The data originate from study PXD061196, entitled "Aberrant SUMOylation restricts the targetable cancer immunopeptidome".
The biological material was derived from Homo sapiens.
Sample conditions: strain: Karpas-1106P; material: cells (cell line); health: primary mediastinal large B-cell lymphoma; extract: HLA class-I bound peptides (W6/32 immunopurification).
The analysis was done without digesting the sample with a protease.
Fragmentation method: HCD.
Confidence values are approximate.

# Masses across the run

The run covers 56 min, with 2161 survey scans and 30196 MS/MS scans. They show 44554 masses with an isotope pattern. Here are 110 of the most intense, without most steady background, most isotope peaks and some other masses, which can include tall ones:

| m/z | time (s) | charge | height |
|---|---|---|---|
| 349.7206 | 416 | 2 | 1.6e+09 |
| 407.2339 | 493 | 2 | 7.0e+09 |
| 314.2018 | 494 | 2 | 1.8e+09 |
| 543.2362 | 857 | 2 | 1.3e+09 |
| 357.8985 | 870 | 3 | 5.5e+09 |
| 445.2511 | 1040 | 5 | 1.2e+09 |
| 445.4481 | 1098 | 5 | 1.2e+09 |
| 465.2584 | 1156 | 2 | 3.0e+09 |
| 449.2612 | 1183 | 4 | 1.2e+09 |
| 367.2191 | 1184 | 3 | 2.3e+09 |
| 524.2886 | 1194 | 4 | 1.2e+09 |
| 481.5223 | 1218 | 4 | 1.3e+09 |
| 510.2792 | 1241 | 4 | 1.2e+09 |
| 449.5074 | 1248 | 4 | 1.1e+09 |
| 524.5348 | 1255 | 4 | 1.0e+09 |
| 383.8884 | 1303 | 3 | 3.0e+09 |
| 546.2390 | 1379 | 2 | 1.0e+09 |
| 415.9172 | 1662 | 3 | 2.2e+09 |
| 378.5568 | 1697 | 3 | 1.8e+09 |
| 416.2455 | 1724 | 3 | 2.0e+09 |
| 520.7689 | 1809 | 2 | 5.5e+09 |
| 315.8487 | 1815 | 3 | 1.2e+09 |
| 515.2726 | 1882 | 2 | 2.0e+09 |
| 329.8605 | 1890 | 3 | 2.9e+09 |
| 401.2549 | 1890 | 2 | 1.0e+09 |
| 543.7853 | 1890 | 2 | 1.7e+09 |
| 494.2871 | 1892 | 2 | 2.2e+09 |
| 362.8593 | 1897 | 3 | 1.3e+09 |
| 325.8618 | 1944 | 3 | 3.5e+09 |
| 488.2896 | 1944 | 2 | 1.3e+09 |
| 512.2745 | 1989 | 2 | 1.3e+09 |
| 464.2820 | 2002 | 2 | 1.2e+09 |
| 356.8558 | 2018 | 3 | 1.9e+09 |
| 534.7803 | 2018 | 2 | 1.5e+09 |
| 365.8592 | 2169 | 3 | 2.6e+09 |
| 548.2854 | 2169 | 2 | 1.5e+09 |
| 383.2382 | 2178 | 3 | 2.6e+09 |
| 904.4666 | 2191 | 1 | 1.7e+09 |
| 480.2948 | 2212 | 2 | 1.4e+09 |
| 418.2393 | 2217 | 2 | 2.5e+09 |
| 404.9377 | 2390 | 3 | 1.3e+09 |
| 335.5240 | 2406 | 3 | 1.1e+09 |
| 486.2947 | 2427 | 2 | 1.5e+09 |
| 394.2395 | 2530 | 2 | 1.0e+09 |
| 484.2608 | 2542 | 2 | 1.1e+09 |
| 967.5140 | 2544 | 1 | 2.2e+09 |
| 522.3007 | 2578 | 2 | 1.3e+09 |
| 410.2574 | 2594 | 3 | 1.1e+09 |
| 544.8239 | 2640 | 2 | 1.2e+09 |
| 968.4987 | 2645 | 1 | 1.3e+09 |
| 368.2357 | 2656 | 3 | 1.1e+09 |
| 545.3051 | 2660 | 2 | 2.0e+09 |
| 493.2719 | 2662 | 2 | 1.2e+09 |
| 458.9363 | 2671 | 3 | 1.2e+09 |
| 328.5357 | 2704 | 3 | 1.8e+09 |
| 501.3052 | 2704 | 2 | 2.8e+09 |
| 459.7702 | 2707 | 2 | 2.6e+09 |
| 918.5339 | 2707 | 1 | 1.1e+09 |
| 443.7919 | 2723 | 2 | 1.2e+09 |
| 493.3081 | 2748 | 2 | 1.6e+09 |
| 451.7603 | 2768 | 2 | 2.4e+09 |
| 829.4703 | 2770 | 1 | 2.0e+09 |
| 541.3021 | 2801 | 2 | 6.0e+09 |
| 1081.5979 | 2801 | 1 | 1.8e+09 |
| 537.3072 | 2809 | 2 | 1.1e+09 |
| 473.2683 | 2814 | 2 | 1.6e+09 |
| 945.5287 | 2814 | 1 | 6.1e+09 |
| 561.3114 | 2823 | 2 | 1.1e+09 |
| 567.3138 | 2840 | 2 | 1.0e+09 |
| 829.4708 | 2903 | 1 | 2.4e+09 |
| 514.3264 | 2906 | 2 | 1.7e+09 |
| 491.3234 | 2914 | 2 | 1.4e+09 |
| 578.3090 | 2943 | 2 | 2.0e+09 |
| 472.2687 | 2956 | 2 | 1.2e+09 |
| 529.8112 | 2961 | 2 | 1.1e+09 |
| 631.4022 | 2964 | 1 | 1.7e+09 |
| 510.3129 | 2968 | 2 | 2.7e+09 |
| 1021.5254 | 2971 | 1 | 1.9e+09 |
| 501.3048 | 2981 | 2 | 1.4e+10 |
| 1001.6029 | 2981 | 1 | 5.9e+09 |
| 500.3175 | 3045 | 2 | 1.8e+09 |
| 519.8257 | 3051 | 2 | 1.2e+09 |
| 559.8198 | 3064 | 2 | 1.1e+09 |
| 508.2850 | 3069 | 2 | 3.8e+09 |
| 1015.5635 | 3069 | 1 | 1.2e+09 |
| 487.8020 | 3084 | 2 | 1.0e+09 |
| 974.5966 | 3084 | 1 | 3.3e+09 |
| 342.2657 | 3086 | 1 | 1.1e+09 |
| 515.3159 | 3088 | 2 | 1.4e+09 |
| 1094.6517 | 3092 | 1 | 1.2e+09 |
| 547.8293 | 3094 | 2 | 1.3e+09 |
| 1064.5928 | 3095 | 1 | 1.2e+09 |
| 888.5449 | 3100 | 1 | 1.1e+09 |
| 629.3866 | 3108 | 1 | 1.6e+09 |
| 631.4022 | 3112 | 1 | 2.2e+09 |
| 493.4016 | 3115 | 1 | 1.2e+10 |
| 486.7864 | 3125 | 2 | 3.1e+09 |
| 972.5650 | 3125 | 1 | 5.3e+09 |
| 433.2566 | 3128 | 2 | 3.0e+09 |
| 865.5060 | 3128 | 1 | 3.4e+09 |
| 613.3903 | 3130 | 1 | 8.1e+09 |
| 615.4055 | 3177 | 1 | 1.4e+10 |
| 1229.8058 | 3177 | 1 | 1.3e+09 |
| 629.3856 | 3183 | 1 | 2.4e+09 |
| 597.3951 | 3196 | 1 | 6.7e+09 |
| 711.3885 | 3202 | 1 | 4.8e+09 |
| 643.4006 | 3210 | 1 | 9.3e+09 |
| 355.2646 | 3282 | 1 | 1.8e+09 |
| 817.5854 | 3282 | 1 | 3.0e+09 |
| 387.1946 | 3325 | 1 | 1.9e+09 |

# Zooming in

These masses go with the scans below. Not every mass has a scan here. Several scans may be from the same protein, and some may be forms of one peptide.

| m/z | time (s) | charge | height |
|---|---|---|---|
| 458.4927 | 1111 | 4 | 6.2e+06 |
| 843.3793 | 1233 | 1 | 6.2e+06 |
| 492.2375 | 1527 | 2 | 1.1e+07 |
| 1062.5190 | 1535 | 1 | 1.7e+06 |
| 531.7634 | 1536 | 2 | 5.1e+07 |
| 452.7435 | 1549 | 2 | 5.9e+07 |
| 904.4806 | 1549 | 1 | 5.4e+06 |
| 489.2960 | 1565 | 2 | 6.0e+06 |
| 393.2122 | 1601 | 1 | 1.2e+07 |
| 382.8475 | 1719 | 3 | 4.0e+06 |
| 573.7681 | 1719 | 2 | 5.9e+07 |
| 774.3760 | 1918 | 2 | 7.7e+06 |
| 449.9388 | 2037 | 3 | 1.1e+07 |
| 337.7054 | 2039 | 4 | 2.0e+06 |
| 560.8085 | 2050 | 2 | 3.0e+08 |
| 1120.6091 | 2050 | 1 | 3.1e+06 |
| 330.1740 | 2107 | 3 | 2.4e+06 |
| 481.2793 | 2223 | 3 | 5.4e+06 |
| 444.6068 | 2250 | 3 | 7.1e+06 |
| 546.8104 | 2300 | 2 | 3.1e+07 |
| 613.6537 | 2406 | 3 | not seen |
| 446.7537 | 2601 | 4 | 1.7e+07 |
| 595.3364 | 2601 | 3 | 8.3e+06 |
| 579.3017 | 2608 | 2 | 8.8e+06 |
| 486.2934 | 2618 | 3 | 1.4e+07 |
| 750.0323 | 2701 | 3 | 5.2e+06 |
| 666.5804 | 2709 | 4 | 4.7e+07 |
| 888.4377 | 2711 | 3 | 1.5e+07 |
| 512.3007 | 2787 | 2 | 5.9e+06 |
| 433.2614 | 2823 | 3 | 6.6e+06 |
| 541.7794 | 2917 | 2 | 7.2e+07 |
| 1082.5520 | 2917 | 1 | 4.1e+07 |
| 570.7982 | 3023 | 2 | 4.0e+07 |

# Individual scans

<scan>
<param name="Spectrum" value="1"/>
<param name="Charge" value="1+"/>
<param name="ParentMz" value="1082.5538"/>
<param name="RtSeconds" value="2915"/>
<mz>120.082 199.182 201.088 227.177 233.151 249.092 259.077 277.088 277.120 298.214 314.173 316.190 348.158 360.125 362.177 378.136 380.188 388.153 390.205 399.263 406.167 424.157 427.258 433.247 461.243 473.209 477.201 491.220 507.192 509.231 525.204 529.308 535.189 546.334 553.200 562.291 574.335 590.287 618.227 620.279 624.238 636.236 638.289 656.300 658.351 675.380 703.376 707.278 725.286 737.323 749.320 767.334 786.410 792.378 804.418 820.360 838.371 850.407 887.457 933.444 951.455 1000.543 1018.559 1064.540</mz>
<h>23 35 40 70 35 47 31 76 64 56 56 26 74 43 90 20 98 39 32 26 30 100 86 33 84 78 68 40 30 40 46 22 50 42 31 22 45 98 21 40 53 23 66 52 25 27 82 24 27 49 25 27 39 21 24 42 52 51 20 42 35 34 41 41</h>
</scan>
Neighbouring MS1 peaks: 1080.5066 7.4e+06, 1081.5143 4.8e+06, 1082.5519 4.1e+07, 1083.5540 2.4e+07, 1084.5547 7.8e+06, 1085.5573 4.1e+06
Best candidate: ILAEFEM(+15.99)TL (prob. 0.99)
Fragment annotation: [(233.15, "y2+"), (380.19, "y3+"), (509.23, "y4+"), (656.30, "y5+"), (227.18, "b2+"), (298.21, "b3+"), (427.26, "b4+"), (703.38, "b6+"), (850.41, "b7+"), (951.46, "b8+"), (316.19, "y3-CH4SO+"), (362.18, "y3-H2O+"), (491.22, "y4-H2O+"), (638.29, "y5-H2O+"), (767.33, "y6-H2O+"), (792.38, "y7-CH4SO+"), (838.37, "y7-H2O+"), (786.41, "b7-CH4SO+"), (887.46, "b8-CH4SO+"), (933.44, "b8-H2O+"), (199.18, "a2+"), (399.26, "a4+"), (675.38, "a6+"), (1018.56, "p-CH4SO+"), (1064.54, "p-H2O+"), (314.17, "int LAE"), (348.16, "int AEF"), (360.13, "int EM(+15.99)T-H2O"), (378.14, "int EM(+15.99)T"), (388.15, "int EFE-H2O"), (406.17, "int EFE"), (424.16, "int FEM(+15.99)"), (461.24, "int LAEF"), (477.20, "int AEFE"), (525.20, "int FEM(+15.99)T"), (553.20, "int EFEM(+15.99)"), (120.08, "immonium F")]

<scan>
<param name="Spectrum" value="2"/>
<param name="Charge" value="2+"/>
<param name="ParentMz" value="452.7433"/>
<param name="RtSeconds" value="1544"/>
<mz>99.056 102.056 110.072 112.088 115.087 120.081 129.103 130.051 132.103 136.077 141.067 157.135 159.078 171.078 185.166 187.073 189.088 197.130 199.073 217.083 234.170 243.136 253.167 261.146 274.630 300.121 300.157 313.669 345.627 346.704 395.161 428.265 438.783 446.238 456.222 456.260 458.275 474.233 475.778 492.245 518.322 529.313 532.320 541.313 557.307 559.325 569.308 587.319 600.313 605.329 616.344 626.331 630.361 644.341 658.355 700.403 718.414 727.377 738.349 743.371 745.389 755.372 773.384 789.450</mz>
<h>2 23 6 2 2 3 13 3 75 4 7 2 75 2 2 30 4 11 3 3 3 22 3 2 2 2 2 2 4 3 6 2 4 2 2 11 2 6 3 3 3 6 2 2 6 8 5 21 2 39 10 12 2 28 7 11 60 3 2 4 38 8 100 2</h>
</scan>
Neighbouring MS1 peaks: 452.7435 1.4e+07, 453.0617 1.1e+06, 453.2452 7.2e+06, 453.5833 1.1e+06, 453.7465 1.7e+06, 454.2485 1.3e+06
Best candidate: DAIRTSEI (prob. 0.99)
Fragment annotation: [(132.10, "y1+"), (261.15, "y2+"), (605.33, "y5+"), (718.41, "y6+"), (789.45, "y7+"), (187.07, "b2+"), (300.16, "b3+"), (456.26, "b4+"), (557.31, "b5+"), (644.34, "b6+"), (773.38, "b7+"), (243.14, "y2-H2O+"), (587.32, "y5-H2O+"), (700.40, "y6-H2O+"), (626.33, "b6-H2O+"), (313.67, "b6-H2O++"), (755.37, "b7-H2O+"), (159.08, "a2+"), (428.27, "a4+"), (529.31, "a5+"), (616.34, "a6+"), (745.39, "a7+"), (171.08, "int TS-H2O"), (189.09, "int TS"), (199.07, "int SE-H2O"), (217.08, "int SE"), (458.28, "int IRTS"), (474.23, "int RTSE"), (102.06, "immonium E"), (112.09, "immonium R-NH3")]

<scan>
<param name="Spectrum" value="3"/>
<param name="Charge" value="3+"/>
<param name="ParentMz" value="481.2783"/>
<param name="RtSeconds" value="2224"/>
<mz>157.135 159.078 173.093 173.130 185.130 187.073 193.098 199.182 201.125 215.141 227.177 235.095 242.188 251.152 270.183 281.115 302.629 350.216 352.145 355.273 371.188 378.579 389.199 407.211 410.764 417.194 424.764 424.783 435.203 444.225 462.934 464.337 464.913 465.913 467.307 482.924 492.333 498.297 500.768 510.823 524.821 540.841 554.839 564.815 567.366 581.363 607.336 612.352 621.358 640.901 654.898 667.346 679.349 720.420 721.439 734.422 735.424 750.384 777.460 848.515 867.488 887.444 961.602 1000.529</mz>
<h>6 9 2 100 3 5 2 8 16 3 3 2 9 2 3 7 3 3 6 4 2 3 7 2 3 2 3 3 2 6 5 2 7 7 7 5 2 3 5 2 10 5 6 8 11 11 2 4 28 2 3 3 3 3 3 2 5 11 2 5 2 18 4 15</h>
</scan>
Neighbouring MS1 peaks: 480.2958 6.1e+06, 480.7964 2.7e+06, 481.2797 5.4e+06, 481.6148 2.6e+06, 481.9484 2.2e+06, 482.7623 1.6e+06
Best candidate: SILKIHAREIFD (prob. 0.99)
Fragment annotation: [(281.12, "y2+"), (679.35, "y5+"), (750.38, "y6+"), (887.44, "y7+"), (444.23, "y7++"), (1000.53, "y8+"), (500.77, "y8++"), (564.82, "y9++"), (621.36, "y10++"), (201.13, "b2+"), (524.82, "b9++"), (581.36, "b10++"), (654.90, "b11++"), (612.35, "y10-H2O++"), (173.13, "a2+"), (199.18, "int IL-CO"), (227.18, "int IL"), (242.19, "int LK"), (251.15, "int IH"), (355.27, "int ILK"), (492.33, "int LKIH")]

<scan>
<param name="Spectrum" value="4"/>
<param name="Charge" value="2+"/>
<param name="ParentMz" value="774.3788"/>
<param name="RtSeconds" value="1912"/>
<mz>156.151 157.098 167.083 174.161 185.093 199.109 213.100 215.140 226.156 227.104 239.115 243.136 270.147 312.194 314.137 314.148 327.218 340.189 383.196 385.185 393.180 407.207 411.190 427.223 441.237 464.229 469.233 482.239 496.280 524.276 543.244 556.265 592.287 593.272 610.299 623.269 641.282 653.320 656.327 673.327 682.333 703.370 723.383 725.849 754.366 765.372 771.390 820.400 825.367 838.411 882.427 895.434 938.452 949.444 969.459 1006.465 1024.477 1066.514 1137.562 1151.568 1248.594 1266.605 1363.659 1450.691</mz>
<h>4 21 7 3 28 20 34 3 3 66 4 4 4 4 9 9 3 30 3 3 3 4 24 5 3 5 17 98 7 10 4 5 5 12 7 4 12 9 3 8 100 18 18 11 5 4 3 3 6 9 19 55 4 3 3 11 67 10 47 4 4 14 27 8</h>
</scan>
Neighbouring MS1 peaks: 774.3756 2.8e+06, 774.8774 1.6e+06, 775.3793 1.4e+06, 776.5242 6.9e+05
Best candidate: PSPEIEGDLQPATHG (prob. 0.99)
Fragment annotation: [(213.10, "y2+"), (314.15, "y3+"), (385.19, "y4+"), (482.24, "y5+"), (610.30, "y6+"), (723.38, "y7+"), (838.41, "y8+"), (895.43, "y9+"), (1024.48, "y10+"), (1137.56, "y11+"), (1266.61, "y12+"), (1363.66, "y13+"), (682.33, "y13++"), (1450.69, "y14+"), (725.85, "y14++"), (185.09, "b2+"), (411.19, "b4+"), (524.28, "b5+"), (653.32, "b6+"), (825.37, "b8+"), (938.45, "b9+"), (1066.51, "b10+"), (464.23, "y5-H2O+"), (592.29, "y6-H2O+"), (593.27, "y6-NH3+"), (820.40, "y8-H2O+"), (1006.47, "y10-H2O+"), (1248.59, "y12-H2O+"), (673.33, "y13-H2O++"), (167.08, "b2-H2O+"), (393.18, "b4-H2O+"), (157.10, "a2+"), (383.20, "a4+"), (496.28, "a5+"), (765.37, "p-H2O++"), (199.11, "int PE-CO"), (215.14, "int EI-CO"), (227.10, "int PE"), (239.12, "int TH"), (243.14, "int EI"), (270.15, "int PAT"), (314.14, "int SPE"), (340.19, "int PEI"), (407.21, "int PATH"), (427.22, "int SPEI"), (469.23, "int PEIE"), (641.28, "int PEIEGD")]

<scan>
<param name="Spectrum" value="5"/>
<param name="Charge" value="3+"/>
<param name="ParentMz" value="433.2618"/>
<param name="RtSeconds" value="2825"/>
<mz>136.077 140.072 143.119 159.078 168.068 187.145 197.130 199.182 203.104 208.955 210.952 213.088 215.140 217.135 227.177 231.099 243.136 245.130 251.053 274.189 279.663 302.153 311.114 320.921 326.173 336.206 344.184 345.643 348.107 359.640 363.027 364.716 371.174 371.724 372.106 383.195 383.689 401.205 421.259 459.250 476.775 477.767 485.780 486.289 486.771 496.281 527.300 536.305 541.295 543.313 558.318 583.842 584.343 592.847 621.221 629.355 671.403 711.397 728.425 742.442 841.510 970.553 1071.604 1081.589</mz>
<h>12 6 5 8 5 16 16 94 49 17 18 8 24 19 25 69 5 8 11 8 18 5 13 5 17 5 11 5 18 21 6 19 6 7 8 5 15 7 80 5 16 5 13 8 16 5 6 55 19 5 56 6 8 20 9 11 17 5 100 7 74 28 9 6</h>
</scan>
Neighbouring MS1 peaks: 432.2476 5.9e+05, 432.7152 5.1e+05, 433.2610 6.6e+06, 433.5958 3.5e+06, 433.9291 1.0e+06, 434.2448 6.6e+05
Best candidate: ILTELGLHFRV (prob. 0.99)
Fragment annotation: [(274.19, "y2+"), (421.26, "y3+"), (558.32, "y4+"), (279.66, "y4++"), (671.40, "y5+"), (336.21, "y5++"), (728.43, "y6+"), (364.72, "y6++"), (841.51, "y7+"), (970.55, "y8+"), (485.78, "y8++"), (1071.60, "y9+"), (536.31, "y9++"), (592.85, "y10++"), (227.18, "b2+"), (541.30, "y4-NH3+"), (711.40, "y6-NH3+"), (476.78, "y8-H2O++"), (527.30, "y9-H2O++"), (583.84, "y10-H2O++"), (199.18, "a2+"), (187.15, "int LT-CO"), (197.13, "int LT-H2O"), (203.10, "int TE-CO"), (213.09, "int TE-H2O"), (215.14, "int LT"), (231.10, "int TE"), (243.14, "int EL"), (326.17, "int LTE-H2O"), (344.18, "int LTE"), (401.21, "int TELG"), (584.34, "y10-H2O++ isotope")]

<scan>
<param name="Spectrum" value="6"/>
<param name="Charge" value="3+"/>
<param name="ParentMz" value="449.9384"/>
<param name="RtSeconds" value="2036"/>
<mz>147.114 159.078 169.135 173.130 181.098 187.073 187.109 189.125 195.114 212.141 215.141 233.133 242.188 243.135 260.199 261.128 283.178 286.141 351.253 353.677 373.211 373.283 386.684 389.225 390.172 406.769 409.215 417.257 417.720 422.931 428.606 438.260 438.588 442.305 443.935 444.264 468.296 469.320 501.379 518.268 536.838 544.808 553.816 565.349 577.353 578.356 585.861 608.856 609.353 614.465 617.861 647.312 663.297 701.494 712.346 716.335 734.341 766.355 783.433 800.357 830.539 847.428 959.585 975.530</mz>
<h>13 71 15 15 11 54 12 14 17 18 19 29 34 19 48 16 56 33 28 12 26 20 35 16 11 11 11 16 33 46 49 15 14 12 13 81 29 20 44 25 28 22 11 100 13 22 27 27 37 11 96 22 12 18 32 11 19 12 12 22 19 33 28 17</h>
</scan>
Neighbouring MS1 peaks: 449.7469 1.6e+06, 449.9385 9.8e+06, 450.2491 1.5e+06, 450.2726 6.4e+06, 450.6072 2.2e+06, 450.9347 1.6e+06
Best candidate: KM(+15.99)IEESLKIKI (prob. 0.99)
Fragment annotation: [(260.20, "y2+"), (373.28, "y3+"), (501.38, "y4+"), (614.47, "y5+"), (701.49, "y6+"), (351.25, "y6++"), (830.54, "y7+"), (959.59, "y8+"), (536.84, "y9++"), (389.23, "b3+"), (195.11, "b3++"), (518.27, "b4+"), (647.31, "b5+"), (734.34, "b6+"), (847.43, "b7+"), (975.53, "b8+"), (544.81, "b9++"), (608.86, "b10++"), (242.19, "y2-H2O+"), (406.77, "y7-H2O++"), (212.14, "b2-CH4SO+"), (716.34, "b6-H2O+"), (783.43, "b7-CH4SO+"), (428.61, "p-CH4SO+++"), (443.94, "p-H2O+++"), (444.26, "p-NH3+++"), (390.17, "int M(+15.99)IE"), (442.31, "int SLKI"), (609.35, "b10++ isotope")]

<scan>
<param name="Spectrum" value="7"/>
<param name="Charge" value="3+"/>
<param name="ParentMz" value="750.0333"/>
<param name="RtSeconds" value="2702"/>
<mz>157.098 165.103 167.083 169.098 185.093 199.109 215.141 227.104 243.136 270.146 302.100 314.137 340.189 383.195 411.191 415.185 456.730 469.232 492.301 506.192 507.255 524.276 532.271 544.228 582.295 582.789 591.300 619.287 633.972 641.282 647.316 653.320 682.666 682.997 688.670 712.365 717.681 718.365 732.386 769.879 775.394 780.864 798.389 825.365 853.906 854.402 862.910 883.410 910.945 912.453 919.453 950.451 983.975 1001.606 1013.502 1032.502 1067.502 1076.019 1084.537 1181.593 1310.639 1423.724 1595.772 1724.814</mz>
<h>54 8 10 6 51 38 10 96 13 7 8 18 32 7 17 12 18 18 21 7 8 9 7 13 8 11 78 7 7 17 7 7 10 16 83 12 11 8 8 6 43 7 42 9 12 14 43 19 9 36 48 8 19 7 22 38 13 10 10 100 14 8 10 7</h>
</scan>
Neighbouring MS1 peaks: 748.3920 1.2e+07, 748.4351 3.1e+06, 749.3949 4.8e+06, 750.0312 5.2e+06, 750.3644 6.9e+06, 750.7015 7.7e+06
Compared with scan 4, the neutral mass is about 700.34 Da heavier. The peaks in common include that scan's b2+, b4+, b5+, b6+ and b8+. Shifted by that mass, divided by the ion's charge: that scan's y6+ to 1310.64 (y11+ here), y7+ to 1423.72 (y12+ here), y9+ to 1595.77 (y14+ here), y10+ to 1724.81 (y15+ here), y13++ to 1032.50 (y18++ here).
Best candidate: PSPEIEGDLQPATHGSRFYF (prob. 0.90)
Fragment annotation: [(1310.64, "y11+"), (1423.72, "y12+"), (712.37, "y12++"), (769.88, "y13++"), (1595.77, "y14+"), (798.39, "y14++"), (1724.81, "y15+"), (862.91, "y15++"), (919.45, "y16++"), (983.98, "y17++"), (1032.50, "y18++"), (688.67, "y18+++"), (1076.02, "y19++"), (717.68, "y19+++"), (185.09, "b2+"), (411.19, "b4+"), (524.28, "b5+"), (653.32, "b6+"), (825.37, "b8+"), (582.79, "y10-H2O++"), (853.91, "y15-H2O++"), (854.40, "y15-NH3++"), (910.95, "y16-NH3++"), (167.08, "b2-H2O+"), (157.10, "a2+"), (383.20, "a4+"), (270.15, "int PAT"), (302.10, "int EGD"), (314.14, "int SPE"), (340.19, "int PEI"), (415.19, "int IEGD"), (469.23, "int PEIE"), (641.28, "int PEIEGD")]

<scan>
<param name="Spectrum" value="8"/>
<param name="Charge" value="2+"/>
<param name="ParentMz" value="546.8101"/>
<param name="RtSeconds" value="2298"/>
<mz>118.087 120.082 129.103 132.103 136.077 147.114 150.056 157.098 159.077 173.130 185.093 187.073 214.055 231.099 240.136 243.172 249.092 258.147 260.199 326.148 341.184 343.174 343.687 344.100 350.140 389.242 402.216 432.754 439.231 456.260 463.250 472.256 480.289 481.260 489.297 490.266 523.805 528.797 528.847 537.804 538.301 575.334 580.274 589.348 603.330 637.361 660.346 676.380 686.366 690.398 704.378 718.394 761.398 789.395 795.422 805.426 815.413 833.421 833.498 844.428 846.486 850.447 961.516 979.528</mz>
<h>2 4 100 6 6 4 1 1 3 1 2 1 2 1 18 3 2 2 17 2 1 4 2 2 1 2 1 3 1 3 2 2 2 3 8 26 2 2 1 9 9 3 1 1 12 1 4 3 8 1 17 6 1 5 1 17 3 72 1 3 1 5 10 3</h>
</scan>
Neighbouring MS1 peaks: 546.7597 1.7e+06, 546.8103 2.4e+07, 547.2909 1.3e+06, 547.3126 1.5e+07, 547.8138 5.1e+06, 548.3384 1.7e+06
Best candidate: DARLFTEKI (prob. 0.99)
Fragment annotation: [(132.10, "y1+"), (260.20, "y2+"), (389.24, "y3+"), (637.36, "y5+"), (489.30, "y8++"), (187.07, "b2+"), (343.17, "b3+"), (456.26, "b4+"), (603.33, "b5+"), (704.38, "b6+"), (833.42, "b7+"), (961.52, "b8+"), (481.26, "b8++"), (243.17, "y2-NH3+"), (480.29, "y8-H2O++"), (326.15, "b3-NH3+"), (439.23, "b4-NH3+"), (686.37, "b6-H2O+"), (343.69, "b6-H2O++"), (815.41, "b7-H2O+"), (472.26, "b8-H2O++"), (159.08, "a2+"), (575.33, "a5+"), (676.38, "a6+"), (805.43, "a7+"), (537.80, "p-H2O++"), (538.30, "p-NH3++"), (231.10, "int TE"), (240.14, "int EK-H2O"), (258.15, "int EK"), (120.08, "immonium F")]

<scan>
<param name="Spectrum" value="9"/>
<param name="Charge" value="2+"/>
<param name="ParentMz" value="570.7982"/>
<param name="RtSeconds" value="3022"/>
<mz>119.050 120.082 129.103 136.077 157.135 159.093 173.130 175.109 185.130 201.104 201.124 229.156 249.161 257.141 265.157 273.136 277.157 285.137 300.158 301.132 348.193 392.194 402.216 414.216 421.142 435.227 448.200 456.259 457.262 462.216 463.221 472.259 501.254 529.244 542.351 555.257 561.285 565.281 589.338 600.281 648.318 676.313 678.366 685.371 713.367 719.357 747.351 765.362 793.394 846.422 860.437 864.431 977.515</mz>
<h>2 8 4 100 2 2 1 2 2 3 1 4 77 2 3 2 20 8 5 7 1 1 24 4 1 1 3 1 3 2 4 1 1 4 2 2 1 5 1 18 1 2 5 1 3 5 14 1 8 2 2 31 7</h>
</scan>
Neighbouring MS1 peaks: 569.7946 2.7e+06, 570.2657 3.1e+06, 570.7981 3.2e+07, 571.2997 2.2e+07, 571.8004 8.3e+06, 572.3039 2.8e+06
Best candidate: YLADLYHFV (prob. 0.90)
Fragment annotation: [(265.16, "y2+"), (402.22, "y3+"), (565.28, "y4+"), (678.37, "y5+"), (793.39, "y6+"), (864.43, "y7+"), (977.52, "y8+"), (277.16, "b2+"), (348.19, "b3+"), (463.22, "b4+"), (846.42, "y7-H2O+"), (249.16, "a2+"), (435.23, "a4+"), (157.14, "int LA-CO"), (185.13, "int LA"), (257.14, "int HF-CO"), (273.14, "int YH-CO"), (285.14, "int HF"), (300.16, "int LAD"), (301.13, "int YH"), (414.22, "int LYH"), (448.20, "int YHF"), (529.24, "int DLYH"), (561.29, "int LYHF"), (120.08, "immonium F"), (136.08, "immonium Y")]

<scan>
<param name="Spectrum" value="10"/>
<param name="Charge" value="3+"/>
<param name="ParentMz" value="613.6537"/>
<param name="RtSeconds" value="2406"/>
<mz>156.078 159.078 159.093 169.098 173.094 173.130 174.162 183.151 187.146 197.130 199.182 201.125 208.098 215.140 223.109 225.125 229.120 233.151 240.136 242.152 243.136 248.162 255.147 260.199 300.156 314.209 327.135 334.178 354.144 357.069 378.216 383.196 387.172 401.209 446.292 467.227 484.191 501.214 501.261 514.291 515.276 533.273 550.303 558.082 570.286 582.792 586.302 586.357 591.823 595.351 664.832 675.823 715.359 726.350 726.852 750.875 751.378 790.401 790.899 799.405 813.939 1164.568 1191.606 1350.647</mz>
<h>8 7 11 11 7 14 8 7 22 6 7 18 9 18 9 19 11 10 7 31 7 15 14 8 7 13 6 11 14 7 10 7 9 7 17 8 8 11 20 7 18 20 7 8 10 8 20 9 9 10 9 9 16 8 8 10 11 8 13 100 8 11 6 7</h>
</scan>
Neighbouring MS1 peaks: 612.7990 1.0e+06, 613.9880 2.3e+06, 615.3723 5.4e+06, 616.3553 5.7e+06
Best candidate: LQPATHGSRFYFWTK (prob. 0.90)
Fragment annotation: [(248.16, "y2+"), (1191.61, "y9+"), (664.83, "y10++"), (715.36, "y11++"), (750.88, "y12++"), (799.41, "y13++"), (533.27, "y13+++"), (242.15, "b2+"), (515.28, "y7-H2O++"), (790.40, "y13-H2O++"), (790.90, "y13-NH3++"), (225.13, "b2-NH3+"), (159.09, "immonium W"), (751.38, "y12++ isotope")]

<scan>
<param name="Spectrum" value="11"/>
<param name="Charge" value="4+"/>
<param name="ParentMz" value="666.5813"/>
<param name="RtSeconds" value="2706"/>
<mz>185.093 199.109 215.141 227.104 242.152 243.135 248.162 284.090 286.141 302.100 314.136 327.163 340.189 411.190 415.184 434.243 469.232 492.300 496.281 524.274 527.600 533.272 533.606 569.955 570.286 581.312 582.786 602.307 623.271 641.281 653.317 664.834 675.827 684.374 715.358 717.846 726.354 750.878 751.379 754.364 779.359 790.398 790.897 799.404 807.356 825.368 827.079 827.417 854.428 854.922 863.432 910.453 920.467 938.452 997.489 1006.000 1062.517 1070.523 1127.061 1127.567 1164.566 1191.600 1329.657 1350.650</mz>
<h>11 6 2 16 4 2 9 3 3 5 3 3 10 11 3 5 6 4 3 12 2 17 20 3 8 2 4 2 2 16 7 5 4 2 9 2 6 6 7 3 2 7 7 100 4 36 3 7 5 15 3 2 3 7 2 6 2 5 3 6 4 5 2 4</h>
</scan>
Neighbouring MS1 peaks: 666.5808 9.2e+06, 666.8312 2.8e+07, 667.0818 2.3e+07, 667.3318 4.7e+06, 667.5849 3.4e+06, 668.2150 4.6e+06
Compared with scan 7, the neutral mass is about 415.22 Da heavier. Recurring here: that scan's b2+, b4+, b5+, b6+ and b8+. Moved by the same mass, divided by the ion's charge: scan 7's y14++ to 1006.00 (y17++ here), y15++ to 1070.52 (y18++ here), y16++ to 1127.06 (y19++ here), y18+++ to 827.08 (y21+++ here).
Best candidate: PSPEIEGDLQPATHGSRFYFWTK (prob. 0.99)
Fragment annotation: [(248.16, "y2+"), (434.24, "y3+"), (581.31, "y4+"), (1191.60, "y9+"), (664.83, "y10++"), (715.36, "y11++"), (750.88, "y12++"), (799.40, "y13++"), (533.27, "y13+++"), (863.43, "y14++"), (1006.00, "y17++"), (1070.52, "y18++"), (1127.06, "y19++"), (827.08, "y21+++"), (185.09, "b2+"), (411.19, "b4+"), (524.27, "b5+"), (653.32, "b6+"), (825.37, "b8+"), (938.45, "b9+"), (790.40, "y13-H2O++"), (790.90, "y13-NH3++"), (854.43, "y14-H2O++"), (854.92, "y14-NH3++"), (997.49, "y17-NH3++"), (807.36, "b8-H2O+"), (496.28, "a5+"), (910.45, "a9+"), (199.11, "int PE-CO"), (215.14, "int EI-CO"), (227.10, "int PE"), (242.15, "int LQ"), (243.14, "int EI"), (284.09, "int EGD-H2O"), (286.14, "int GDL"), (302.10, "int EGD"), (314.14, "int SPE"), (340.19, "int PEI"), (415.18, "int IEGD"), (469.23, "int PEIE"), (641.28, "int PEIEGD"), (533.61, "y13+++ isotope"), (751.38, "y12++ isotope"), (827.42, "y21+++ isotope"), (1127.57, "y19++ isotope")]

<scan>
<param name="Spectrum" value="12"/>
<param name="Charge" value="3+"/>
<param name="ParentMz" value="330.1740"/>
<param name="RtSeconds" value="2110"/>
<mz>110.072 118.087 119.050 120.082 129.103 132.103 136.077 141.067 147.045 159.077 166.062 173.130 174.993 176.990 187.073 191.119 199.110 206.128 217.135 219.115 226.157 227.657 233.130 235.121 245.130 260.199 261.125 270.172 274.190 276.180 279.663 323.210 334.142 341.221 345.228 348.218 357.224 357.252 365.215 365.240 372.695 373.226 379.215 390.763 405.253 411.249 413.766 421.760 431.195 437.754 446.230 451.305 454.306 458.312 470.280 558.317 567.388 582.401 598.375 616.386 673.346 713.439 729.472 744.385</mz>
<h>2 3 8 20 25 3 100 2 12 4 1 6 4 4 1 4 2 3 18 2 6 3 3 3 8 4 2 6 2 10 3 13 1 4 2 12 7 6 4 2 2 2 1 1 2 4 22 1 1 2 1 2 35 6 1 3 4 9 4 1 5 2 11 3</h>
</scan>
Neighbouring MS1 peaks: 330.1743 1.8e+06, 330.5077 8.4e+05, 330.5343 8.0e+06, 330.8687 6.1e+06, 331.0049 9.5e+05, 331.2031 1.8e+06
Best candidate: PFADFHRV (prob. 0.99)
Fragment annotation: [(118.09, "y1+"), (274.19, "y2+"), (411.25, "y3+"), (206.13, "y3++"), (558.32, "y4+"), (279.66, "y4++"), (673.35, "y5+"), (744.39, "y6+"), (372.70, "y6++"), (446.23, "y7++"), (245.13, "b2+"), (431.20, "b4+"), (217.14, "a2+"), (110.07, "immonium H"), (120.08, "immonium F")]

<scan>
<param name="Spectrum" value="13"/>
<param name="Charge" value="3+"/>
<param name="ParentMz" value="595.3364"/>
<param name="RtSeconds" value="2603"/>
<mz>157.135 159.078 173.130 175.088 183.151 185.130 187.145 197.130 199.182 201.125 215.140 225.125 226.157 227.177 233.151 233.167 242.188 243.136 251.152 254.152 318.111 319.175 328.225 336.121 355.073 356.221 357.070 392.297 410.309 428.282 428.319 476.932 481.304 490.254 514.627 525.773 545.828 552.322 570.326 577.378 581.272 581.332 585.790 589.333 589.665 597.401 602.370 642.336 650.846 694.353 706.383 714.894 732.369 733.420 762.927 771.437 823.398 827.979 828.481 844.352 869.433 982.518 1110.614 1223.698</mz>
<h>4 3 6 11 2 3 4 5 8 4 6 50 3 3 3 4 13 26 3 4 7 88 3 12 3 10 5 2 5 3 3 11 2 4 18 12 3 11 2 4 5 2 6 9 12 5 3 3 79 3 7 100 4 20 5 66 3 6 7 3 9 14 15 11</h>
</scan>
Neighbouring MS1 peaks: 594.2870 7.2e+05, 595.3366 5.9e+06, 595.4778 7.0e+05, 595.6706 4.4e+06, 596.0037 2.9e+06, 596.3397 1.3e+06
Best candidate: (+42.01)-SILKIHAREIFDSRG (prob. 0.99)
Fragment annotation: [(319.18, "y3+"), (581.27, "y5+"), (694.35, "y6+"), (823.40, "y7+"), (490.25, "y8++"), (525.77, "y9++"), (650.85, "y11++"), (714.89, "y12++"), (476.93, "y12+++"), (771.44, "y13++"), (514.63, "y13+++"), (827.98, "y14++"), (552.32, "y14+++"), (243.14, "b2+"), (356.22, "b3+"), (597.40, "b5+"), (481.30, "b8++"), (545.83, "b9++"), (602.37, "b10++"), (733.42, "b12++"), (585.79, "y10-NH3++"), (642.34, "y11-NH3++"), (706.38, "y12-NH3++"), (762.93, "y13-NH3++"), (225.13, "b2-H2O+"), (215.14, "a2+"), (328.23, "a3+"), (589.33, "p-H2O+++"), (589.67, "p-NH3+++"), (199.18, "int IL-CO"), (227.18, "int IL"), (242.19, "int LK"), (251.15, "int IH"), (828.48, "y14++ isotope")]

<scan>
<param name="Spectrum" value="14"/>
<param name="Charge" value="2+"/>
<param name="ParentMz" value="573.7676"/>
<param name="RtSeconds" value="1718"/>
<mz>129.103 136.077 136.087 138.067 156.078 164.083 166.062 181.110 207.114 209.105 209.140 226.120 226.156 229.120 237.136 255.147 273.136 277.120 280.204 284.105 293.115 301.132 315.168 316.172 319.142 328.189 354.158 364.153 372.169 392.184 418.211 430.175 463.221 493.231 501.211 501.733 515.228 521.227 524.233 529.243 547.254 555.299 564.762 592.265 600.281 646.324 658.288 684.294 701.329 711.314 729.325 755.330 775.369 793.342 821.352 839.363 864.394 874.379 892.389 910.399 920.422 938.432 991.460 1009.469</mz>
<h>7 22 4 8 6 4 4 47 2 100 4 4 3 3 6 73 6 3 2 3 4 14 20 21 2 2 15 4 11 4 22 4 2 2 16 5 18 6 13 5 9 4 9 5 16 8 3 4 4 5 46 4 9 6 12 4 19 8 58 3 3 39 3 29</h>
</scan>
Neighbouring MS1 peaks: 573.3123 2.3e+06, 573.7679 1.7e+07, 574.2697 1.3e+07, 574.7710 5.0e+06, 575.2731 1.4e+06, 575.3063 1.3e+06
Best candidate: HAYEVEYHV (prob. 0.99)
Fragment annotation: [(255.15, "y2+"), (418.21, "y3+"), (547.25, "y4+"), (646.32, "y5+"), (775.37, "y6+"), (938.43, "y7+"), (1009.47, "y8+"), (209.11, "b2+"), (372.17, "b3+"), (501.21, "b4+"), (600.28, "b5+"), (729.33, "b6+"), (892.39, "b7+"), (515.23, "b8++"), (237.14, "y2-H2O+"), (529.24, "y4-H2O+"), (920.42, "y7-H2O+"), (991.46, "y8-H2O+"), (354.16, "b3-H2O+"), (711.31, "b6-H2O+"), (874.38, "b7-H2O+"), (181.11, "a2+"), (701.33, "a6+"), (864.39, "a7+"), (564.76, "p-H2O++"), (229.12, "int EV"), (273.14, "int YH-CO"), (293.12, "int YE"), (301.13, "int YH"), (364.15, "int AYE"), (392.18, "int YEV"), (430.18, "int EYH"), (463.22, "int AYEV"), (521.23, "int YEVE"), (136.08, "immonium Y")]

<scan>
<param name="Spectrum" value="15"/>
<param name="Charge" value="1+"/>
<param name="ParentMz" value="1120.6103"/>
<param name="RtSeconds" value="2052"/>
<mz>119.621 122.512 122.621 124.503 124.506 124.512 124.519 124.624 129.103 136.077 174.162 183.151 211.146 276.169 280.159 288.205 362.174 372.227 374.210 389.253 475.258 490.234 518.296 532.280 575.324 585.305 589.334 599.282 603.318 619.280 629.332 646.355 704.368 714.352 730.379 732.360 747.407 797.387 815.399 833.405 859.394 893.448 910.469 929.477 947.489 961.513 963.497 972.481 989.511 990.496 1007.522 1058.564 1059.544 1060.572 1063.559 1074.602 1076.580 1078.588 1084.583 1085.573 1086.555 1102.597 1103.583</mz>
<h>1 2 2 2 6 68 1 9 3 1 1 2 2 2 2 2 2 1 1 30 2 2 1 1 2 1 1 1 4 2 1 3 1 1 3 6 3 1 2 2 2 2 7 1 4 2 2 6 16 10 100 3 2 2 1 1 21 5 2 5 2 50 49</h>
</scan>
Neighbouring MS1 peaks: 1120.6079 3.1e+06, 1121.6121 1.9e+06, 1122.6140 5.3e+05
Best candidate: LPYTGAETRI (prob. 0.99)
Fragment annotation: [(288.21, "y2+"), (389.25, "y3+"), (518.30, "y4+"), (589.33, "y5+"), (646.36, "y6+"), (747.41, "y7+"), (910.47, "y8+"), (1007.52, "y9+"), (211.15, "b2+"), (374.21, "b3+"), (475.26, "b4+"), (532.28, "b5+"), (603.32, "b6+"), (732.36, "b7+"), (833.41, "b8+"), (989.51, "b9+"), (629.33, "y6-NH3+"), (730.38, "y7-NH3+"), (893.45, "y8-NH3+"), (990.50, "y9-NH3+"), (585.31, "b6-H2O+"), (714.35, "b7-H2O+"), (815.40, "b8-H2O+"), (972.48, "b9-NH3+"), (183.15, "a2+"), (575.32, "a6+"), (704.37, "a7+"), (961.51, "a9+"), (1102.60, "p-H2O+"), (1103.58, "p-NH3+"), (362.17, "int PYT"), (490.23, "int PYTGA"), (619.28, "int PYTGAE"), (136.08, "immonium Y")]

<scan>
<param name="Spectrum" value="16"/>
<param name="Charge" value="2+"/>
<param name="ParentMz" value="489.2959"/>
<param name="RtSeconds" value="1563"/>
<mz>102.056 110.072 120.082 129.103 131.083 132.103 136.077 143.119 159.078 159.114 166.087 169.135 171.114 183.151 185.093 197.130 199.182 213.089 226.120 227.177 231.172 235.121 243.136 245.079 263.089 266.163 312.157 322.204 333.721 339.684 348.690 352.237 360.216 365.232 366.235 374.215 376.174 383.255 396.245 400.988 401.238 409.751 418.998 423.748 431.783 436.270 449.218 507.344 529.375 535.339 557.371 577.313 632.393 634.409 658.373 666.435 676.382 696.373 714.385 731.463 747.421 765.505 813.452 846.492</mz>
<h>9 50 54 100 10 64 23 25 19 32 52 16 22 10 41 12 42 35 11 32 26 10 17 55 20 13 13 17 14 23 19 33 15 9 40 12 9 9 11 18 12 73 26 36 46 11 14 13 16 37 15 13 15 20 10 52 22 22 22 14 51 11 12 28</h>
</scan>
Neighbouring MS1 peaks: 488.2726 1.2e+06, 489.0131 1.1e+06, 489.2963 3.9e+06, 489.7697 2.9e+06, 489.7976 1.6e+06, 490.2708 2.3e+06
Best candidate: DPVHKVAVI (prob. 0.99)
Fragment annotation: [(132.10, "y1+"), (231.17, "y2+"), (529.38, "y5+"), (666.44, "y6+"), (333.72, "y6++"), (765.51, "y7+"), (383.26, "y7++"), (431.78, "y8++"), (213.09, "b2+"), (312.16, "b3+"), (449.22, "b4+"), (577.31, "b5+"), (676.38, "b6+"), (747.42, "b7+"), (374.22, "b7++"), (846.49, "b8+"), (423.75, "b8++"), (658.37, "b6-H2O+"), (185.09, "a2+"), (365.23, "int VHK"), (436.27, "int HKVA"), (632.39, "int PVHKVA"), (110.07, "immonium H")]

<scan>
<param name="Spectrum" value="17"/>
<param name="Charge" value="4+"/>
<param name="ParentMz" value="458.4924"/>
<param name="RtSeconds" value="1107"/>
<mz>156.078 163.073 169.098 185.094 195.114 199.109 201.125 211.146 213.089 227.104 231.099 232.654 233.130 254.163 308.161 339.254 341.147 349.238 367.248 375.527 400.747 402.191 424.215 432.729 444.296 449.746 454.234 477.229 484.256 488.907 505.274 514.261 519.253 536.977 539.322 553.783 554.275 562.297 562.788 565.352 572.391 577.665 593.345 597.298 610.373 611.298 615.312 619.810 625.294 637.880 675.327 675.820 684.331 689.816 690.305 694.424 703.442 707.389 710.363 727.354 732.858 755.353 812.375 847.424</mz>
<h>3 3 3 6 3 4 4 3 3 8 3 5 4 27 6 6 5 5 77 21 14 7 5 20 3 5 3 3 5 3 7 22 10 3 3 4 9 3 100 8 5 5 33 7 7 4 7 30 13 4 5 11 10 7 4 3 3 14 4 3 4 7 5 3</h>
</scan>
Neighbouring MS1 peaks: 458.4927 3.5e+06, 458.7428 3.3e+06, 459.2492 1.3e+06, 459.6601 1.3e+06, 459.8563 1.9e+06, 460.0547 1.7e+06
Best candidate: RPLPENPYHSRPRPD (prob. 0.99)
Fragment annotation: [(231.10, "y2+"), (484.26, "y4+"), (432.73, "y7++"), (514.26, "y8++"), (562.79, "y9++"), (375.53, "y9+++"), (619.81, "y10++"), (684.33, "y11++"), (732.86, "y12++"), (488.91, "y12+++"), (254.16, "b2+"), (367.25, "b3+"), (232.65, "b4++"), (593.35, "b5+"), (707.39, "b6+"), (213.09, "y2-H2O+"), (710.36, "y6-NH3+"), (847.42, "y7-NH3+"), (424.22, "y7-NH3++"), (553.78, "y9-H2O++"), (554.28, "y9-NH3++"), (611.30, "y10-NH3++"), (675.33, "y11-H2O++"), (675.82, "y11-NH3++"), (349.24, "b3-H2O+"), (339.25, "a3+"), (565.35, "a5+"), (454.23, "p-NH3++++"), (199.11, "int PE-CO"), (211.15, "int PL"), (227.10, "int PE"), (341.15, "int PEN")]

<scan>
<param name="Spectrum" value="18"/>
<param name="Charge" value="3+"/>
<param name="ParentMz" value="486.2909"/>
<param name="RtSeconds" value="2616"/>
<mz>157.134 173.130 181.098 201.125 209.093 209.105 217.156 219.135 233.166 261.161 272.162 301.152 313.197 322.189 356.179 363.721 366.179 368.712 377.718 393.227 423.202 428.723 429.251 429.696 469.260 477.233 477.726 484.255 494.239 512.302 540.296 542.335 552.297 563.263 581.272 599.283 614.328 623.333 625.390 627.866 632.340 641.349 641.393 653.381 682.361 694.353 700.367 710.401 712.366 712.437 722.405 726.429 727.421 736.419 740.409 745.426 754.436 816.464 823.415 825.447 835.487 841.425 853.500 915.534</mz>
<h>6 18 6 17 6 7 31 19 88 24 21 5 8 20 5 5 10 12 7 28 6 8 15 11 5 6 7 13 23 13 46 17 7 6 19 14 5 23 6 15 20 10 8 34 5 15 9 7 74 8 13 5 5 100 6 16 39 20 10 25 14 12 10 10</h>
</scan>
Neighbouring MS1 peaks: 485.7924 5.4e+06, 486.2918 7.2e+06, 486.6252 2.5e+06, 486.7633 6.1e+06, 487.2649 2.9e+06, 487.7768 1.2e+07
Best candidate: KSNVIVALARDSLA (prob. 0.90)
Fragment annotation: [(632.34, "y6+"), (745.43, "y7+"), (816.46, "y8+"), (915.53, "y9+"), (429.25, "b4+"), (542.34, "b5+"), (712.44, "b7+"), (627.87, "b12++"), (272.16, "y3-H2O+"), (614.33, "y6-H2O+"), (727.42, "y7-H2O+")]

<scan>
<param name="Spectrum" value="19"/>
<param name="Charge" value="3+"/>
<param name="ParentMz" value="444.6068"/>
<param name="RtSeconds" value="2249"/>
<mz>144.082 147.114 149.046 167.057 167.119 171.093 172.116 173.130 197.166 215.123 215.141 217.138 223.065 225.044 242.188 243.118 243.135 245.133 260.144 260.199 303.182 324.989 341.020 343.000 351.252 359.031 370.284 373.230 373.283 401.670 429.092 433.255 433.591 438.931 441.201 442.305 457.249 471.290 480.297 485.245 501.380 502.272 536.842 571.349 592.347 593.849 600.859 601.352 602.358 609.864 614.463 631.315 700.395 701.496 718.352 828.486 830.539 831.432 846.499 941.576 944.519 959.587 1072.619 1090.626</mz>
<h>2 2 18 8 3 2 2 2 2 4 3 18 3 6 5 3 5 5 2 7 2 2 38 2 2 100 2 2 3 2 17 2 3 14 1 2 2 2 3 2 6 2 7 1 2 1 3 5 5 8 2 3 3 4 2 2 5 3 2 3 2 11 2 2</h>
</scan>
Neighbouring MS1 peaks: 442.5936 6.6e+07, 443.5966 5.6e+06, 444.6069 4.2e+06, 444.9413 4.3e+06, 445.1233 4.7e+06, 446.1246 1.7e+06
Compared with scan 6, the neutral mass is about 15.99 Da lighter. Recurring here: that scan's y3+, y4+, y5+, y6+, y6++, y7+, y8+ and y9++. Moved by the same mass: that scan's b3+ to 373.23, b4+ to 502.27, b5+ to 631.32, b6+ to 718.35, b7+ to 831.43.
Best candidate: KMIEESLKIKI (prob. 0.99)
Fragment annotation: [(260.20, "y2+"), (373.28, "y3+"), (501.38, "y4+"), (614.46, "y5+"), (701.50, "y6+"), (351.25, "y6++"), (830.54, "y7+"), (959.59, "y8+"), (480.30, "y8++"), (536.84, "y9++"), (602.36, "y10++"), (260.14, "b2+"), (373.23, "b3+"), (502.27, "b4+"), (631.32, "b5+"), (718.35, "b6+"), (831.43, "b7+"), (1072.62, "b9+"), (600.86, "b10++"), (242.19, "y2-H2O+"), (941.58, "y8-H2O+"), (471.29, "y8-H2O++"), (593.85, "y10-NH3++"), (243.12, "b2-NH3+"), (485.25, "b4-NH3+"), (592.35, "b10-NH3++"), (438.93, "p-NH3+++"), (370.28, "int KIK"), (442.31, "int SLKI")]

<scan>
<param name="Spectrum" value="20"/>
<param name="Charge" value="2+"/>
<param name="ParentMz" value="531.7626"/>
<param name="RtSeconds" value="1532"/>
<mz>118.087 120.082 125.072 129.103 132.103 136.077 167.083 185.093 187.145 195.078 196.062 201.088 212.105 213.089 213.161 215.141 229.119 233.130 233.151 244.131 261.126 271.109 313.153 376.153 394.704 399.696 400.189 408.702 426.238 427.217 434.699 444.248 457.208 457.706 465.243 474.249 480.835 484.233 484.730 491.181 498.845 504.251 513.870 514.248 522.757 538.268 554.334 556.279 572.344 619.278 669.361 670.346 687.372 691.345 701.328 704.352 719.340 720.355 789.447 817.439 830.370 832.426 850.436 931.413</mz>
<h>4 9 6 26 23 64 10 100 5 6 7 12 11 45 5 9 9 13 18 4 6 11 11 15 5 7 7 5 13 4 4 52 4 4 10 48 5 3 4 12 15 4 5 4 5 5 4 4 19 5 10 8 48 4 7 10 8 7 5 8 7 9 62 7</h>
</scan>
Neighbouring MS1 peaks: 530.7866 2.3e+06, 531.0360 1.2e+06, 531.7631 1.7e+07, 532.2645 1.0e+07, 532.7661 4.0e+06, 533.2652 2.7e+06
Best candidate: DPYDKPNTI (prob. 0.99)
Fragment annotation: [(132.10, "y1+"), (233.15, "y2+"), (444.25, "y4+"), (572.34, "y5+"), (687.37, "y6+"), (850.44, "y7+"), (474.25, "y8++"), (213.09, "b2+"), (376.15, "b3+"), (491.18, "b4+"), (619.28, "b5+"), (830.37, "b7+"), (931.41, "b8+"), (215.14, "y2-H2O+"), (426.24, "y4-H2O+"), (427.22, "y4-NH3+"), (554.33, "y5-H2O+"), (669.36, "y6-H2O+"), (670.35, "y6-NH3+"), (832.43, "y7-H2O+"), (465.24, "y8-H2O++"), (195.08, "b2-H2O+"), (457.21, "b8-H2O++"), (457.71, "b8-NH3++"), (185.09, "a2+"), (522.76, "p-H2O++"), (212.11, "int PN"), (233.13, "int PY-CO"), (244.13, "int DK"), (261.13, "int PY"), (313.15, "int PNT"), (504.25, "int PYDK"), (136.08, "immonium Y")]

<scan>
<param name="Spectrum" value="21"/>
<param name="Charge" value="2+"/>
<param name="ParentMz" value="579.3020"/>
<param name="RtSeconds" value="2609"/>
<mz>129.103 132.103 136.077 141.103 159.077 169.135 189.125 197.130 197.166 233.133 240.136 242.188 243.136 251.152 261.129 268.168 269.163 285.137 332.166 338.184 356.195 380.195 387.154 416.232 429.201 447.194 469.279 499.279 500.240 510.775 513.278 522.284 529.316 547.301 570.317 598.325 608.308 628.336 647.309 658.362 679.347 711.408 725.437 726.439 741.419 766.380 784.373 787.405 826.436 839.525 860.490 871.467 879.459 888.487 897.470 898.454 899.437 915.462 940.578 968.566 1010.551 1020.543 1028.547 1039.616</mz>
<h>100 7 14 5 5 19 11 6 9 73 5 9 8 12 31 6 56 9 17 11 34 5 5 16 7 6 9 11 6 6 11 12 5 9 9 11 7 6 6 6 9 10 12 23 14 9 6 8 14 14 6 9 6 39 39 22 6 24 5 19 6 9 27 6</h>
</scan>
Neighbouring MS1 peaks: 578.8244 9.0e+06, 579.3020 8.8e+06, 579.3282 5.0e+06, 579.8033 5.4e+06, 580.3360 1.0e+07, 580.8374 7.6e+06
Best candidate: M(+15.99)LADIEIHSI (prob. 0.95) / M(+15.99)LADIEISHI (prob. 0.05)
Two adjacent residues could be the other way round.
Fragment annotation for the leading candidate: [(132.10, "y1+"), (356.20, "y3+"), (469.28, "y4+"), (598.33, "y5+"), (711.41, "y6+"), (826.44, "y7+"), (897.47, "y8+"), (1010.55, "y9+"), (261.13, "b2+"), (332.17, "b3+"), (447.19, "b4+"), (338.18, "y3-H2O+"), (879.46, "y8-H2O+"), (197.13, "b2-CH4SO+"), (268.17, "b3-CH4SO+"), (233.13, "a2+"), (547.30, "p-CH4SO++"), (380.20, "int EIH"), (429.20, "int ADIE")]

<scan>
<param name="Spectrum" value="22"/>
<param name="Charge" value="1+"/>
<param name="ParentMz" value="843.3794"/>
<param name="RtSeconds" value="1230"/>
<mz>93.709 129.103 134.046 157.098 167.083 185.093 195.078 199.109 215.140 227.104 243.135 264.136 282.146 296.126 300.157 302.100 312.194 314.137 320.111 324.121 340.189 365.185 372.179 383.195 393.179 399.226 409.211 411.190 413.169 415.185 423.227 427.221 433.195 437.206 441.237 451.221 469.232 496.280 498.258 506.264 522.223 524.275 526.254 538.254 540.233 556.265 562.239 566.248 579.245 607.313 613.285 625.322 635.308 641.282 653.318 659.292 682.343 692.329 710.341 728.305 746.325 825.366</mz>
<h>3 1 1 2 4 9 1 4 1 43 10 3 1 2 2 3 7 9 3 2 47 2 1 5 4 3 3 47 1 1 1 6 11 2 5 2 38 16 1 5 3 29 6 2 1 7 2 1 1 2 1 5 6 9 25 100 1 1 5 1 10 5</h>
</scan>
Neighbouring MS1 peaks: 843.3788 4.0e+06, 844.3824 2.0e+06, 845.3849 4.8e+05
Against scan 4, the neutral mass is about 704.37 Da lighter. Recurring here: scan 4's b2+, b4+, b5+ and b6+. Shifted by that mass: scan 4's y8+ to 134.05 (y1+ here), y10+ to 320.11 (y3+ here), y11+ to 433.20 (y4+ here), y12+ to 562.24 (y5+ here), y13+ to 659.29 (y6+ here).
Best candidate: PSPEIEGD (prob. 0.99)
Fragment annotation: [(134.05, "y1+"), (320.11, "y3+"), (433.20, "y4+"), (562.24, "y5+"), (659.29, "y6+"), (746.33, "y7+"), (185.09, "b2+"), (282.15, "b3+"), (411.19, "b4+"), (524.28, "b5+"), (653.32, "b6+"), (710.34, "b7+"), (302.10, "y3-H2O+"), (415.19, "y4-H2O+"), (641.28, "y6-H2O+"), (393.18, "b4-H2O+"), (506.26, "b5-H2O+"), (635.31, "b6-H2O+"), (692.33, "b7-H2O+"), (157.10, "a2+"), (383.20, "a4+"), (496.28, "a5+"), (625.32, "a6+"), (682.34, "a7+"), (825.37, "p-H2O+"), (199.11, "int PE-CO"), (215.14, "int EI-CO"), (227.10, "int PE"), (243.14, "int EI"), (296.13, "int SPE-H2O"), (300.16, "int IEG"), (314.14, "int SPE"), (340.19, "int PEI"), (372.18, "int EIE"), (427.22, "int SPEI"), (469.23, "int PEIE"), (526.25, "int PEIEG")]

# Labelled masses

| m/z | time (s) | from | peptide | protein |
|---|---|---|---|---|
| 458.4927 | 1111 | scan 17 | RPLPENPYHSRPRPD | NDUFA8 |
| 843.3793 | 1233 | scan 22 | PSPEIEGD | NDUFA8 |
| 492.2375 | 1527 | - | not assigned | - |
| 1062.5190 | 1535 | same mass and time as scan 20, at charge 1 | DPYDKPNTI | SORL1 |
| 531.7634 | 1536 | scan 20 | DPYDKPNTI | SORL1 |
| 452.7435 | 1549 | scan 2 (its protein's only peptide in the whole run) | DAIRTSEI | C1orf43 (rests on one peptide) |
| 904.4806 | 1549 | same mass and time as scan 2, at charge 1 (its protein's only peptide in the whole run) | DAIRTSEI | C1orf43 (rests on one peptide) |
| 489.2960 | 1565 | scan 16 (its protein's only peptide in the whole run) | DPVHKVAVI | ZFYVE1 (rests on one peptide) |
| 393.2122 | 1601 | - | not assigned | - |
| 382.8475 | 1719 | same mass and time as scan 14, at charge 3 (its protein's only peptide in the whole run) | HAYEVEYHV | TBC1D4 (rests on one peptide) |
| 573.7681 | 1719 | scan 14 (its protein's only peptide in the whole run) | HAYEVEYHV | TBC1D4 (rests on one peptide) |
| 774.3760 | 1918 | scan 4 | PSPEIEGDLQPATHG | NDUFA8 |
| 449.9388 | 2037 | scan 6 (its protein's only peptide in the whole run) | KM(+15.99)IEESLKIKI | OFD1 (rests on one peptide) |
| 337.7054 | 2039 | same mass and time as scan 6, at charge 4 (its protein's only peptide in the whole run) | KM(+15.99)IEESLKIKI | OFD1 (rests on one peptide) |
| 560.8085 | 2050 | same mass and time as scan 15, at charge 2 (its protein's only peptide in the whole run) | LPYTGAETRI | LOXL3 (rests on one peptide) |
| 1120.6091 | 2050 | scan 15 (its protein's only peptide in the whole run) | LPYTGAETRI | LOXL3 (rests on one peptide) |
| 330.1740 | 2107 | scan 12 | PFADFHRV | SORL1 |
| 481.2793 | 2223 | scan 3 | SILKIHAREIFD | ENO1 |
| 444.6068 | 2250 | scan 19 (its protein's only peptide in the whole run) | KMIEESLKIKI | OFD1 (rests on one peptide) |
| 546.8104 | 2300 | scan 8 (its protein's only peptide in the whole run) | DARLFTEKI | ICE2 (rests on one peptide) |
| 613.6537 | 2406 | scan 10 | LQPATHGSRFYFWTK | NDUFA8 |
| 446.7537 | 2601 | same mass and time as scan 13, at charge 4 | (+42.01)-SILKIHAREIFDSRG | ENO1 |
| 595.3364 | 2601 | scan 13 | (+42.01)-SILKIHAREIFDSRG | ENO1 |
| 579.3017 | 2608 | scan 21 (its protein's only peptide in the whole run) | M(+15.99)LADIEIHSI | PHKA1 (rests on one peptide) |
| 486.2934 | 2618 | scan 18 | KSNVIVALARDSLA | SORL1 |
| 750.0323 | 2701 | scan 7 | PSPEIEGDLQPATHGSRFYF | NDUFA8 |
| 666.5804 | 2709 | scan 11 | PSPEIEGDLQPATHGSRFYFWTK | NDUFA8 |
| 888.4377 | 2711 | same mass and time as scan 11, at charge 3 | PSPEIEGDLQPATHGSRFYFWTK | NDUFA8 |
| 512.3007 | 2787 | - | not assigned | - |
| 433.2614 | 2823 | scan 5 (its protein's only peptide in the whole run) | ILTELGLHFRV | SARS2 (rests on one peptide) |
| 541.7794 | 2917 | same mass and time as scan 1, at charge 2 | ILAEFEM(+15.99)TL | BARGIN (or a close relative) |
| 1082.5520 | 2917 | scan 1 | ILAEFEM(+15.99)TL | BARGIN (or a close relative) |
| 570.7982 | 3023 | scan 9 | YLADLYHFV | BARGIN (or a close relative) |

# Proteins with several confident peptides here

- Scans 1 and 9: 2 peptides of Bargin (BARGIN, Q6ZT62). These scans cover residues 119-127 and 217-225 of its 677 residues. Each could also come from a close relative.
- Scans 3 and 13: 2 peptides of Alpha-enolase (ENO1, P06733). These scans cover residues 2-16 of its 434 residues.
- Scans 4, 7, 10, 11, 17 and 22: 6 peptides of NADH dehydrogenase [ubiquinone] 1 alpha subcomplex subunit 8 (NDUFA8, P51970). These scans cover residues 135-172 of its 172 residues.
- Scans 12, 18 and 20: 3 peptides of Sortilin-related receptor (SORL1, Q92673). These scans cover residues 113-126, 256-264 and 410-417 of its 2214 residues.